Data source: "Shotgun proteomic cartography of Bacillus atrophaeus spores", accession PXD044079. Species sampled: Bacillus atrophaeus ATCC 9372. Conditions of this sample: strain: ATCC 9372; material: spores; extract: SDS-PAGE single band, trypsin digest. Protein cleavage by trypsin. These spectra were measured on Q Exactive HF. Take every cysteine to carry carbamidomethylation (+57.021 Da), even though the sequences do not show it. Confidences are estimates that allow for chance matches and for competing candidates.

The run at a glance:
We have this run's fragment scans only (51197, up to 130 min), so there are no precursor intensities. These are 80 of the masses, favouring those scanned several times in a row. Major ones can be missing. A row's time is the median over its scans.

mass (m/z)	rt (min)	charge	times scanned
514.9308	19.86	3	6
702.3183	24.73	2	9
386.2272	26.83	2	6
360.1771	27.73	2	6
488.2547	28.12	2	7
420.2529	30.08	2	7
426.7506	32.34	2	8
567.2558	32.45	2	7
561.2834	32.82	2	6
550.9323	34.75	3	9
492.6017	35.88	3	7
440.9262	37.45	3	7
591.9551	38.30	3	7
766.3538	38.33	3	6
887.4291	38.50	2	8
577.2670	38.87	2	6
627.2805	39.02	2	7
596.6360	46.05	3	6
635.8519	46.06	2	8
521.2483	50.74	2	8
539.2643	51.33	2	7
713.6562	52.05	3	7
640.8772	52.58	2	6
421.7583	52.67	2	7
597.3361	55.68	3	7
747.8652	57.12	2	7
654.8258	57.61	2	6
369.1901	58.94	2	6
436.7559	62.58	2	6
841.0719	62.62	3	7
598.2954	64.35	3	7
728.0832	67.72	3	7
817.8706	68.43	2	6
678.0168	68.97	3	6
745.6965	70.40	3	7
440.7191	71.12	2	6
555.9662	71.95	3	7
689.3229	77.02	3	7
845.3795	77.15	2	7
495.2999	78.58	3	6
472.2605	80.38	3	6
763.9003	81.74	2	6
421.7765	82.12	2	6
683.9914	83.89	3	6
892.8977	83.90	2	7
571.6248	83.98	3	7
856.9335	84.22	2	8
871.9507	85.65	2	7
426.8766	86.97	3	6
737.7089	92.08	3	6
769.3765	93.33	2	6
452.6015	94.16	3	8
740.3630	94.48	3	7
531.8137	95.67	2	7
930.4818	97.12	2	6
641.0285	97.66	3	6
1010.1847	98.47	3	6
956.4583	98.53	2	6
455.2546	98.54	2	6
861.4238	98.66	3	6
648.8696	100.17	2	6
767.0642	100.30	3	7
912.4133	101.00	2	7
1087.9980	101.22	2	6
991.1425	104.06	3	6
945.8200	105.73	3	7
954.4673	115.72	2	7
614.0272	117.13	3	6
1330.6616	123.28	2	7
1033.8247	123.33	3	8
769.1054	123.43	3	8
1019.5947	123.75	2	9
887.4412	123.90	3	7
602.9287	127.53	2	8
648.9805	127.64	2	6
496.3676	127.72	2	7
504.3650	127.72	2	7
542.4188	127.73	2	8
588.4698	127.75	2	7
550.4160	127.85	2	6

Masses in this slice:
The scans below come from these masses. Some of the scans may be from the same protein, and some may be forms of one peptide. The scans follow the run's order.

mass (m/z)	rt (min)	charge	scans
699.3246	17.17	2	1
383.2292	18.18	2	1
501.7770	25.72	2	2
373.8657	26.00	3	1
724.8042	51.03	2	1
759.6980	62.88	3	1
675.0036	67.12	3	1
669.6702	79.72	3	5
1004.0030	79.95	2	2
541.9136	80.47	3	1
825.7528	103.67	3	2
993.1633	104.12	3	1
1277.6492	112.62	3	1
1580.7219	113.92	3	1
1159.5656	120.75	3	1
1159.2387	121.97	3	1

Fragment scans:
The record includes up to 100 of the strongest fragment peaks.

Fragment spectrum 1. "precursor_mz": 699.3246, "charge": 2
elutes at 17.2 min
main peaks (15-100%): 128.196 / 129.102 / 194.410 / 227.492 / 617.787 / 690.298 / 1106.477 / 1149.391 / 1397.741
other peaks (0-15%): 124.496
Fragment annotation: no assignments
What it could be: none found

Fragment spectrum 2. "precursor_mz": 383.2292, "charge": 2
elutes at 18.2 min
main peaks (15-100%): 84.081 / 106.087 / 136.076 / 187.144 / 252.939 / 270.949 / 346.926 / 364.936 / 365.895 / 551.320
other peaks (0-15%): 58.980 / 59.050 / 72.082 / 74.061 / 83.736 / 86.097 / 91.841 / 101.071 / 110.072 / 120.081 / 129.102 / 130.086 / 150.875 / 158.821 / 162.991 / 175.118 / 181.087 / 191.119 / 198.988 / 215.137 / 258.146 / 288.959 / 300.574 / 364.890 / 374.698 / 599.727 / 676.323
Fragment annotation: 551.320 (y5); 215.137 (b2); 129.102 (y1-H2O); 130.086 (y1-NH3); 187.144 (a2); 74.061 (immonium T); 84.081 (immonium K-NH3); 86.097 (immonium L/I); 120.081 (immonium F)
What it could be: {"ITGLFSK": "60%"}

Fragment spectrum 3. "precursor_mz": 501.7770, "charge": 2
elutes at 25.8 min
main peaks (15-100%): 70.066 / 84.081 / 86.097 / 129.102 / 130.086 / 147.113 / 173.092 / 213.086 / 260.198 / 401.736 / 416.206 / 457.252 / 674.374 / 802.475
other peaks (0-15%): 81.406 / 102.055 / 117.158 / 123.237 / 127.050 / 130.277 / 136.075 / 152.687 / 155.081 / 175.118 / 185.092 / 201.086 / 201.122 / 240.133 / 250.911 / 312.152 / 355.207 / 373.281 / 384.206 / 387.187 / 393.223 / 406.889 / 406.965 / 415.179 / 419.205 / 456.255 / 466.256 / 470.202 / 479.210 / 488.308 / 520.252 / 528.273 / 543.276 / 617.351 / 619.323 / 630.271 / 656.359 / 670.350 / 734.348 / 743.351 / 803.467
Fragment annotation: 147.113 (y1); 260.198 (y2); 373.281 (y3); 488.308 (y4); 617.351 (y5); 674.374 (y6); 802.475 (y7); 401.736 (y7 2+); 466.256 (y8 2+); 201.086 (b2); 630.271 (b6); 743.351 (b7); 129.102 (y1-H2O); 130.086 (y1-NH3); 656.359 (y6-H2O); 393.223 (y7-NH3 2+); 457.252 (y8-H2O 2+); 312.152 (b3-NH3); 185.092 (b4-NH3 2+); 173.092 (a2); 415.179 (int GEDI); 84.081 (immonium K-NH3); 86.097 (immonium L/I); 102.055 (immonium E)
What it could be: {"AEKGEDILK": "99%"}
Likely co-fragmented peptide: GDPDVTPM[+15.9949]R/2 at m/z 502.23, with 175.118 (y1); 419.205 (y3); 520.252 (y4); 619.323 (y5); 734.348 (y6)

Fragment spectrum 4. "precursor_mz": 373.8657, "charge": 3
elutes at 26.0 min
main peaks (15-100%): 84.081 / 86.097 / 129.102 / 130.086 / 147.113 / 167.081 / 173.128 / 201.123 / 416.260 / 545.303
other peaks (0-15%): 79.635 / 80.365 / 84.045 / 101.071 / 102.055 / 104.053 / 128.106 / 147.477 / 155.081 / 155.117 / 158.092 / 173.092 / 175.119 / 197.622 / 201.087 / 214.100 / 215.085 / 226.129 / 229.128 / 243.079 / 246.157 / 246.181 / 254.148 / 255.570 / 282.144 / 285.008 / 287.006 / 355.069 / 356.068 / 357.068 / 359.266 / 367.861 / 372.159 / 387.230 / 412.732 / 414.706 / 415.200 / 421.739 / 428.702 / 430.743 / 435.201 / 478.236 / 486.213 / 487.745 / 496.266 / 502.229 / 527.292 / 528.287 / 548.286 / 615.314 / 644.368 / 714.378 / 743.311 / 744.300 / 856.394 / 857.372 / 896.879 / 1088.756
Fragment annotation: 147.113 (y1); 246.181 (y2); 359.266 (y3); 387.230 (y6 2+); 430.743 (y7 2+); 496.266 (y8 2+); 129.102 (y1-H2O); 130.086 (y1-NH3); 421.739 (y7-H2O 2+); 487.745 (y8-NH3 2+); 243.079 (b2-NH3); 486.213 (b4-NH3); 743.311 (b6-H2O); 744.300 (b6-NH3); 372.159 (b6-H2O 2+); 856.394 (b7-H2O); 857.372 (b7-NH3); 428.702 (b7-H2O 2+); 478.236 (b8-H2O 2+); 101.071 (a1); 367.861 (precursor-H2O 3+); 502.229 (int SREE); 84.045 (immonium E-H2O); 84.081 (immonium K-NH3); 86.097 (immonium L/I); 102.055 (immonium E); 104.053 (immonium M)
What it could be: {"QMSREELVK": "99%"}

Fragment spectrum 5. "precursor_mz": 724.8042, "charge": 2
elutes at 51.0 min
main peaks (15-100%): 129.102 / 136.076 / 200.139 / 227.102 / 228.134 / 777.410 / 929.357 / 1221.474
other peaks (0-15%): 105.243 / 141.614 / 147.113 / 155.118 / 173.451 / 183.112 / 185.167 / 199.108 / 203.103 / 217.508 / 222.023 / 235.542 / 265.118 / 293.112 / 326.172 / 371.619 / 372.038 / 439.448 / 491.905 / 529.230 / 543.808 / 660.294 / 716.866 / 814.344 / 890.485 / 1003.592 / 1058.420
Fragment annotation: no assignments
What it could be: unassigned

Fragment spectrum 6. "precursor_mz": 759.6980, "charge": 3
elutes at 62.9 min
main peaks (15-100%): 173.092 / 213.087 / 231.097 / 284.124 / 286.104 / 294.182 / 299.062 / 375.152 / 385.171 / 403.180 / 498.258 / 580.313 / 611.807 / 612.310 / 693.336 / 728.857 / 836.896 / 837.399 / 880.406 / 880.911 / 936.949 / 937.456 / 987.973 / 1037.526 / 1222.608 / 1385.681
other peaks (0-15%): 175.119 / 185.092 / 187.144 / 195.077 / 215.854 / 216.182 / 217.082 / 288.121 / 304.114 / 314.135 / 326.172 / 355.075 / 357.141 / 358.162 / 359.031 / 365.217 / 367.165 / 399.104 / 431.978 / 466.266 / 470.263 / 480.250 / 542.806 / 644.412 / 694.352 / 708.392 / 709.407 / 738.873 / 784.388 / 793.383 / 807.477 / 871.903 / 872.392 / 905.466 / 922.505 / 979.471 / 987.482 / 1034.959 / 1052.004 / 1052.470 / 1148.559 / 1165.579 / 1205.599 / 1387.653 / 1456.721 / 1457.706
Fragment annotation: no assignments
What it could be: unassigned
Some peaks fit a peptide that may have been co-isolated: ATETISSEAYGQDDVKNTAFK/3 at m/z 759.03, with 173.092 (b2); 294.182 (y2); 365.217 (y3); 403.180 (b4); 466.266 (y4); 580.313 (y5); 807.477 (y7); 922.505 (y8); 1037.526 (y9); 1165.579 (y10); 1222.608 (y11)

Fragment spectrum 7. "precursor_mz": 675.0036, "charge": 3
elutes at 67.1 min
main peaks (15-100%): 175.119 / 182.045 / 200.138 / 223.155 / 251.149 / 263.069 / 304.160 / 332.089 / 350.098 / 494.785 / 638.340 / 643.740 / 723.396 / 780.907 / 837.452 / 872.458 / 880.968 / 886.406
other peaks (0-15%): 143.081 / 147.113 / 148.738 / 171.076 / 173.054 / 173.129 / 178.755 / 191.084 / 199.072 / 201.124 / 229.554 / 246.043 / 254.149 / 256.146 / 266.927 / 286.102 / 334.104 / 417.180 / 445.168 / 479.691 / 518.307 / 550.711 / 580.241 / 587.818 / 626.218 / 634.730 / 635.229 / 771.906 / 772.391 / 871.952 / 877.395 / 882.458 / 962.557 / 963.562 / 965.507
Fragment annotation: 175.119 (y1); 518.307 (y4); 494.785 (y8 2+); 587.818 (y10 2+); 638.340 (y11 2+); 723.396 (y13 2+); 780.907 (y14 2+); 837.452 (y15 2+); 880.968 (y16 2+); 263.069 (b2); 350.098 (b3); 635.229 (b6); 771.906 (y14-H2O 2+); 772.391 (y14-NH3 2+); 871.952 (y16-H2O 2+); 872.458 (y16-NH3 2+); 199.072 (b2-CH4SO); 286.102 (b3-CH4SO); 332.089 (b3-H2O); 445.168 (b4-H2O); 173.054 (int DG); 173.129 (int SI-CO); 201.124 (int SI)
What it could be: {"DM[+15.9949]SIDGITADGKREPVFR": "99%"}

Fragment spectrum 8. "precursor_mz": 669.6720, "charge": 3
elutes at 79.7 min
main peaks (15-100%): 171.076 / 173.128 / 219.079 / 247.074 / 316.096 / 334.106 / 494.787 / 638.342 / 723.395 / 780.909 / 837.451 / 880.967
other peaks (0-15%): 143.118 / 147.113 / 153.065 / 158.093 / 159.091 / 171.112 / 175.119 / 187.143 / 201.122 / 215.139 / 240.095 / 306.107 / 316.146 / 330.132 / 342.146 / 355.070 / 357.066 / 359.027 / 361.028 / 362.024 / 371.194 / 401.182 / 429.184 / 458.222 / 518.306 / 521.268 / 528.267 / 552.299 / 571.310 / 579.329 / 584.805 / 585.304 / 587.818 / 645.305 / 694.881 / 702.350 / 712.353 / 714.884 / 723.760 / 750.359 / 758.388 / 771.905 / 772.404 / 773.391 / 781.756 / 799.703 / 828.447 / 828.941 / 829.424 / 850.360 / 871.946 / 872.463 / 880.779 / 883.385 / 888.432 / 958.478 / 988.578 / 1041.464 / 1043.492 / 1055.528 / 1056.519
Relative to scan 7, the neutral mass is about 15.99 Da lighter. Recurring here: scan 7's y4, y8 2+, y10 2+, y11 2+, y13 2+, y14 2+, y15 2+ and y16 2+. Moved by the same mass: scan 7's b2 to 247.074, b3 to 334.106.
Fragment annotation: 175.119 (y1); 518.306 (y4); 494.787 (y8 2+); 552.299 (y9 2+); 587.818 (y10 2+); 638.342 (y11 2+); 694.881 (y12 2+); 723.395 (y13 2+); 780.909 (y14 2+); 837.451 (y15 2+); 880.967 (y16 2+); 247.074 (b2); 334.106 (b3); 158.093 (y1-NH3); 714.884 (y13-NH3 2+); 771.905 (y14-H2O 2+); 828.447 (y15-H2O 2+); 828.941 (y15-NH3 2+); 316.096 (b3-H2O); 429.184 (b4-H2O); 219.079 (a2); 143.118 (int GI-CO); 171.112 (int GI); 173.128 (int SI-CO); 187.143 (int IT-CO); 201.122 (int SI); 215.139 (int IT); 772.404 (y14-H2O 2+ isotope)
What it could be: {"DMSIDGITADGKREPVFR": "99%"}

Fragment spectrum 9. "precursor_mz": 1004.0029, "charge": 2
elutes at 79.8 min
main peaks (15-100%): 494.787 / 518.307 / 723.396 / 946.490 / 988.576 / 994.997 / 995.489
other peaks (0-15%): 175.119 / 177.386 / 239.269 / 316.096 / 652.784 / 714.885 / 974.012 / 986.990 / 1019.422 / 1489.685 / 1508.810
Same neutral mass as scan 8, at another charge and at about the same time. The peaks in common include that scan's y1, y4 and y13 2+.
Fragment annotation: 175.119 (y1); 518.307 (y4); 988.576 (y8); 723.396 (y13 2+); 946.490 (y17 2+); 1019.422 (b10); 1489.685 (b14); 714.885 (y13-NH3 2+); 316.096 (b3-H2O); 994.997 (precursor-H2O 2+); 995.489 (precursor-NH3 2+)
What it could be: {"DMSIDGITADGKREPVFR": "90%"}

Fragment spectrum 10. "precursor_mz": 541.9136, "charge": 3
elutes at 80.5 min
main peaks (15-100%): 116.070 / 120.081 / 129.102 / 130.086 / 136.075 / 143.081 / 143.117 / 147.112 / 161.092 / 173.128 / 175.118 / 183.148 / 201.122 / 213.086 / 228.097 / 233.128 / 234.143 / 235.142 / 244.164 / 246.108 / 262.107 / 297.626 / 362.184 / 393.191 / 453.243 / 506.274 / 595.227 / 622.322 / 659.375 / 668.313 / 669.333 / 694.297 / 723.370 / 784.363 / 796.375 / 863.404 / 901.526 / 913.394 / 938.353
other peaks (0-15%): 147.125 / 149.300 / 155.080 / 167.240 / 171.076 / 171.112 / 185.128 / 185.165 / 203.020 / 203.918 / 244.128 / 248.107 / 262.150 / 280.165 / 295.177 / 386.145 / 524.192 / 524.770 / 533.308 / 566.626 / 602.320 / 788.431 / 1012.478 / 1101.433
Fragment annotation: 175.118 (y1); 262.150 (y2); 393.191 (y3); 506.274 (y4); 669.333 (y5); 784.363 (y6); 913.394 (y7); 1012.478 (y8); 386.145 (b4-H2O); 524.192 (b5-NH3); 262.107 (b5-H2O 2+); 595.227 (b6-NH3); 297.626 (b6-H2O 2+); 694.297 (b7-NH3); 938.353 (b9-NH3); 1101.433 (b10-NH3); 136.075 (immonium Y)
What it could be: {"QSGMHAVEDYIMSR": "99%"}

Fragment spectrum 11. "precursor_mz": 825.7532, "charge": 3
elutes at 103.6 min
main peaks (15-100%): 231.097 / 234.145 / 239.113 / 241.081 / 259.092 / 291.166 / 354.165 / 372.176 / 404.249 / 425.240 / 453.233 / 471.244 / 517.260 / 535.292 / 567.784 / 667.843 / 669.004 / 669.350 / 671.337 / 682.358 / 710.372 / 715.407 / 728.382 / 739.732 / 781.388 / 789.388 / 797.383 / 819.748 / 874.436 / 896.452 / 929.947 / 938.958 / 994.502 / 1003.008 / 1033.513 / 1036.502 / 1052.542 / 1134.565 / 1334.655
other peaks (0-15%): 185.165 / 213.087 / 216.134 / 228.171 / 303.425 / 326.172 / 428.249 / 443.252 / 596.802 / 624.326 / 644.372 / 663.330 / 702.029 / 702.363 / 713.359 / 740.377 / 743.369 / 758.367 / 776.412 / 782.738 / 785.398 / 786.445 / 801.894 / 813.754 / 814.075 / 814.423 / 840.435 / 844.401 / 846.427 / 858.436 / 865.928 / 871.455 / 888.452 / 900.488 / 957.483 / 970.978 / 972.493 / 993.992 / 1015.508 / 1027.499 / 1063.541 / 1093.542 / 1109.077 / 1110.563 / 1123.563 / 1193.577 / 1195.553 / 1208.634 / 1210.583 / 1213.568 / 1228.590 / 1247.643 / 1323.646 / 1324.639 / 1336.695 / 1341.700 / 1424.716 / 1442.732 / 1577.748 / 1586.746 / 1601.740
Fragment annotation: 234.145 (y2); 291.166 (y3); 404.249 (y4); 535.292 (y5); 682.358 (y6); 797.383 (y7); 896.452 (y8); 1033.513 (y9); 517.260 (y9 2+); 1134.565 (y10); 567.784 (y10 2+); 1247.643 (y11); 624.326 (y11 2+); 667.843 (y12 2+); 1577.748 (y14); 789.388 (y14 2+); 874.436 (y16 2+); 938.958 (y17 2+); 1003.008 (y18 2+); 1052.542 (y19 2+); 702.029 (y19 3+); 1109.077 (y20 2+); 782.738 (y21 3+); 259.092 (b2); 372.176 (b3); 471.244 (b4); 728.382 (b6); 785.398 (b7); 1228.590 (b11); 1341.700 (b12); 1442.732 (b13); 970.978 (b17 2+); 1036.502 (b18 2+); 216.134 (y2-H2O); 1015.508 (y9-H2O); 865.928 (y16-NH3 2+); 929.947 (y17-H2O 2+); 993.992 (y18-H2O 2+); 241.081 (b2-H2O); 354.165 (b3-H2O); 453.233 (b4-H2O); 710.372 (b6-H2O); 1123.563 (b10-H2O); 1210.583 (b11-H2O); 1424.716 (b13-H2O); 713.359 (b13-NH3 2+); 781.388 (b14-H2O 2+); 888.452 (b16-H2O 2+); 1027.499 (b18-H2O 2+); 231.097 (a2); 443.252 (a4); 819.748 (precursor-H2O 3+); 228.171 (int VK); 239.113 (int TH); 428.249 (int KEGL); 702.363 (y19 3+ isotope)
What it could be: {"EELVKEGLNESITHVDFMIGSK": "99%"}

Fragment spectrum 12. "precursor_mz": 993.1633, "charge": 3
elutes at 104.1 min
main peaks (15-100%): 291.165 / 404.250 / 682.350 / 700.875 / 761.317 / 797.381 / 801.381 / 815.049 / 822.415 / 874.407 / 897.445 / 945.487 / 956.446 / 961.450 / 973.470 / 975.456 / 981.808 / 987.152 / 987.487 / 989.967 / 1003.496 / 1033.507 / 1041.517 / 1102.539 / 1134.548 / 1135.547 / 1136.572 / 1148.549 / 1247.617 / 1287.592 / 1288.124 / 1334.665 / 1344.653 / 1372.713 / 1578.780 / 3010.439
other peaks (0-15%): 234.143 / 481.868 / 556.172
Against scan 11, the neutral mass is about 502.23 Da heavier. The peaks in common include that scan's y2, y3, y4, y6, y7, y9, y10 and y11. Shifted by that mass, divided by the ion's charge: scan 11's b2 to 761.317 (b6 here), b3 to 874.407 (b7 here), b4 to 973.470 (b8 here), b18 2+ to 1287.592 (b22 2+ here).
Fragment annotation: 234.143 (y2); 291.165 (y3); 404.250 (y4); 682.350 (y6); 797.381 (y7); 1033.507 (y9); 1134.548 (y10); 1247.617 (y11); 1334.665 (y12); 761.317 (b6); 874.407 (b7); 973.470 (b8); 700.875 (b12 2+); 822.415 (b14 2+); 1041.517 (b18 2+); 1148.549 (b20 2+); 1287.592 (b22 2+); 956.446 (b8-NH3); 987.152 (precursor-H2O 3+); 987.487 (precursor-NH3 3+); 1135.547 (y10 isotope)
What it could be: {"QMSREELVKEGLNESITHVDFMIGSK": "99%"}

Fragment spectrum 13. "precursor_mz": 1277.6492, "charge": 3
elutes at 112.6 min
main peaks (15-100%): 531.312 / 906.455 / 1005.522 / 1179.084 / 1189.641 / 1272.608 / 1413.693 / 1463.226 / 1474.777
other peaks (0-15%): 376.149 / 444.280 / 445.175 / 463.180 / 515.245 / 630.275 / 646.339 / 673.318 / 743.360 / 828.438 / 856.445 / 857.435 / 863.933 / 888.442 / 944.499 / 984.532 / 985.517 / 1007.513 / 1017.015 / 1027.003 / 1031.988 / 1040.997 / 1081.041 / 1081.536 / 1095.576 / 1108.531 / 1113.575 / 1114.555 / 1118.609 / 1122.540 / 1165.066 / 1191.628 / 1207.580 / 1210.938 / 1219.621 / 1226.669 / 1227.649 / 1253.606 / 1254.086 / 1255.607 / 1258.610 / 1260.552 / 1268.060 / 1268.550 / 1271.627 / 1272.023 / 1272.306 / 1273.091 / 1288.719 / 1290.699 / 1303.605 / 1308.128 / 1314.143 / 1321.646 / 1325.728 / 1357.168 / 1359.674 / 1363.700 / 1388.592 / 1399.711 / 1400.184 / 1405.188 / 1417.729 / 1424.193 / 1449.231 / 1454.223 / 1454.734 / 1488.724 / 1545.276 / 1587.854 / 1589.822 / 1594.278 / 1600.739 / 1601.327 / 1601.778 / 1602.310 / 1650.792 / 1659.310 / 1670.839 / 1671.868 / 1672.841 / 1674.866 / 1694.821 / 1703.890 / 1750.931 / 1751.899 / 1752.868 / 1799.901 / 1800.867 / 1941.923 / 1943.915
Fragment annotation: 444.280 (y4); 531.312 (y5); 646.339 (y6); 906.455 (y8); 1005.522 (y9); 1118.609 (y10); 1189.641 (y11); 1288.719 (y12); 1474.777 (y14); 1587.854 (y15); 1750.931 (y16); 944.499 (y17 2+); 1081.041 (y20 2+); 1253.606 (y23 2+); 1359.674 (y25 2+); 1424.193 (y26 2+); 1601.327 (y29 2+); 1751.899 (y32 2+); 515.245 (b5); 630.275 (b6); 743.360 (b7); 856.445 (b8); 984.532 (b9); 1113.575 (b10); 1226.669 (b11); 1325.728 (b12); 1670.839 (b15); 1799.901 (b16); 1943.915 (b18); 1040.997 (b19 2+); 1122.540 (b20 2+); 1179.084 (b21 2+); 1207.580 (b22 2+); 1321.646 (b24 2+); 1357.168 (b25 2+); 1413.693 (b26 2+); 1463.226 (b27 2+); 1650.792 (b30 2+); 888.442 (y8-H2O); 1007.513 (y19-H2O 2+); 1095.576 (b10-H2O); 1031.988 (b19-H2O 2+); 1405.188 (b26-NH3 2+); 1454.223 (b27-H2O 2+); 1454.734 (b27-NH3 2+); 1271.627 (precursor-H2O 3+); 376.149 (int PYD); 463.180 (int PYDS); 673.318 (int PYDSPI); 1081.536 (y20 2+ isotope)
What it could be: {"AEKGEDILKELVETDEGSHYLGEVALVPYDSPISK": "99%"}

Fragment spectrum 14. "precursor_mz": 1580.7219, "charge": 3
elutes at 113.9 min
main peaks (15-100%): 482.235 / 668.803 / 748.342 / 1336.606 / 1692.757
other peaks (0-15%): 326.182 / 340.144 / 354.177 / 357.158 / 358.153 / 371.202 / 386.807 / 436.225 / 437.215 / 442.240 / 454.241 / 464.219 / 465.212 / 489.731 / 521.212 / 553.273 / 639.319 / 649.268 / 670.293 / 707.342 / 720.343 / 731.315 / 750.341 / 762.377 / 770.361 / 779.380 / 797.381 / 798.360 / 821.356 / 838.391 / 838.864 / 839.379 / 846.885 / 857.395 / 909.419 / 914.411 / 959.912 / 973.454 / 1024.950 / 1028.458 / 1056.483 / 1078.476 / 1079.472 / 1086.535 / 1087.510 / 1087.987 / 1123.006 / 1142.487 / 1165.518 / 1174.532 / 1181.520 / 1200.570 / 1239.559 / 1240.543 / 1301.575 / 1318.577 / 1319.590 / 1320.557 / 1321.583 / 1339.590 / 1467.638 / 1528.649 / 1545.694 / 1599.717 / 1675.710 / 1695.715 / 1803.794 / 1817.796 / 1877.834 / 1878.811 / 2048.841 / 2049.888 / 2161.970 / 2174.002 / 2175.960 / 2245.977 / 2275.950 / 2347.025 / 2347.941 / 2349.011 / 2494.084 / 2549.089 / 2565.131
Fragment annotation: no assignments
What it could be: none found

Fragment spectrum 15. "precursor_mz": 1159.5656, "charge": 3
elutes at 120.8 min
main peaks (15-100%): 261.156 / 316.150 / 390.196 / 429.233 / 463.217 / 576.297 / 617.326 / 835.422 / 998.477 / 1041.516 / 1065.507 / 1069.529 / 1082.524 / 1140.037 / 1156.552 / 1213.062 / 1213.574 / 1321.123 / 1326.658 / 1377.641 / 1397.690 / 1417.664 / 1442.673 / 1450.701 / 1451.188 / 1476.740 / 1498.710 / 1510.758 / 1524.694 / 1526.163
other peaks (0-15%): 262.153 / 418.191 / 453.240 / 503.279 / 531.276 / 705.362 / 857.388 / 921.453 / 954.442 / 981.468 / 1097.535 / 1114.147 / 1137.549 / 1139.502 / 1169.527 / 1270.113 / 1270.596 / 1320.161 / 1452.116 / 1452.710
Fragment annotation: 261.156 (y3); 390.196 (y4); 503.279 (y5); 617.326 (y6); 835.422 (y8); 998.477 (y9); 1069.529 (y10); 1156.552 (y11); 1213.574 (y12); 1326.658 (y13); 1397.690 (y14); 1510.758 (y15); 1082.524 (y21 2+); 1140.037 (y22 2+); 1270.113 (y24 2+); 1377.641 (y26 2+); 1451.188 (y27 2+); 1524.694 (y28 2+); 316.150 (b3); 429.233 (b4); 576.297 (b5); 1442.673 (b12); 981.468 (y9-NH3); 705.362 (b6-H2O); 921.453 (b8-NH3)
What it could be: {"SDILFFNTLFDEN[+0.9840]ASNHLAIGSAYAFNIEGGK": "25%", "SDILFFNTLFDENASNHLAIGSAYAFNIEGGK isolated at M+1": "25%", "SDILFFNTLFDENASN[+0.9840]HLAIGSAYAFNIEGGK": "25%", "SDILFFN[+0.9840]TLFDENASNHLAIGSAYAFNIEGGK": "15%"}

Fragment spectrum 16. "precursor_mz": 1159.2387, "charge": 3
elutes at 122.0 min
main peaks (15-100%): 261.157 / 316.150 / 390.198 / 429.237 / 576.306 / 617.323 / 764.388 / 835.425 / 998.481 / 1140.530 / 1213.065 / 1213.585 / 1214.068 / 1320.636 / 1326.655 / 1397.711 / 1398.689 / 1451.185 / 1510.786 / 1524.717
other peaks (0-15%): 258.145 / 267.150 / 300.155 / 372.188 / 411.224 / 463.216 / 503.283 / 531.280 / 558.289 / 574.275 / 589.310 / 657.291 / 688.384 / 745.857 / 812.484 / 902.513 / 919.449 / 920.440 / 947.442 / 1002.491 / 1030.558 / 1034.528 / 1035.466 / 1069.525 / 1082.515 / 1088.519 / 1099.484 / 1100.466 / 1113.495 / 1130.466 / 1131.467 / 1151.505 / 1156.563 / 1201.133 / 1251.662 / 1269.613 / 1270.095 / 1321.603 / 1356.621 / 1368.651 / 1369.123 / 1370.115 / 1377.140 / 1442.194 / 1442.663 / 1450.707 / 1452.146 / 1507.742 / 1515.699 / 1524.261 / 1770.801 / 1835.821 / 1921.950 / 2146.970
Fragment annotation: 261.157 (y3); 390.198 (y4); 503.283 (y5); 617.323 (y6); 764.388 (y7); 835.425 (y8); 998.481 (y9); 1069.525 (y10); 1156.563 (y11); 1213.585 (y12); 1326.655 (y13); 1397.711 (y14); 1510.786 (y15); 1213.065 (y23 2+); 1269.613 (y24 2+); 1377.140 (y26 2+); 1450.707 (y27 2+); 316.150 (b3); 429.237 (b4); 576.306 (b5); 1442.663 (b12); 372.188 (y4-H2O); 1368.651 (y26-NH3 2+); 1442.194 (y27-NH3 2+); 1515.699 (y28-NH3 2+); 411.224 (b4-H2O); 558.289 (b5-H2O); 920.440 (b8-H2O); 1034.528 (b9-NH3); 258.145 (int IGS); 300.155 (int IEG)
What it could be: {"SDILFFNTLFDENASNHLAIGSAYAFNIEGGK": "90%"}

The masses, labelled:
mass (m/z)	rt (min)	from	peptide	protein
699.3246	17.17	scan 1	unknown	-
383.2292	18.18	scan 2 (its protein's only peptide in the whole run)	ITGLFSK (uncertain)	ilvH, if the peptide is right (rests on one peptide)
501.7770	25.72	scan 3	AEKGEDILK	Aminopeptidase (A0ABM5LW09)
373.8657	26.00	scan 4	QMSREELVK	Aminopeptidase (A0ABM5LW09)
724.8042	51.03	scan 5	unknown	-
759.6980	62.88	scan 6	unknown	-
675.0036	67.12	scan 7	DM[+15.9949]SIDGITADGKREPVFR	Aminopeptidase (A0ABM5LW09)
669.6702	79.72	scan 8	DMSIDGITADGKREPVFR	Aminopeptidase (A0ABM5LW09)
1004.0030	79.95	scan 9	DMSIDGITADGKREPVFR	Aminopeptidase (A0ABM5LW09)
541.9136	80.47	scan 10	QSGMHAVEDYIMSR	Metal-dependent phosphohydrolase (A0ABN3ZFB1)
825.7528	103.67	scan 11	EELVKEGLNESITHVDFMIGSK	Aminopeptidase (A0ABM5LW09)
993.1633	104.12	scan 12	QMSREELVKEGLNESITHVDFMIGSK	Aminopeptidase (A0ABM5LW09)
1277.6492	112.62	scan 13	AEKGEDILKELVETDEGSHYLGEVALVPYDSPISK	Aminopeptidase (A0ABM5LW09)
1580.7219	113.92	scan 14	unknown	-
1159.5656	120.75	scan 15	SDILFFNTLFDEN[+0.9840]ASNHLAIGSAYAFNIEGGK (modification uncertain)	Aminopeptidase (A0ABM5LW09)
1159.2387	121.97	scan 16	SDILFFNTLFDENASNHLAIGSAYAFNIEGGK	Aminopeptidase (A0ABM5LW09)

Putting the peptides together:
- Scans 3, 4, 7, 8, 9, 11, 12, 13, 15 and 16: 7 peptides of Aminopeptidase (BATR1942_04990, A0ABM5LW09). These scans cover residues 294-404 of its 410 residues.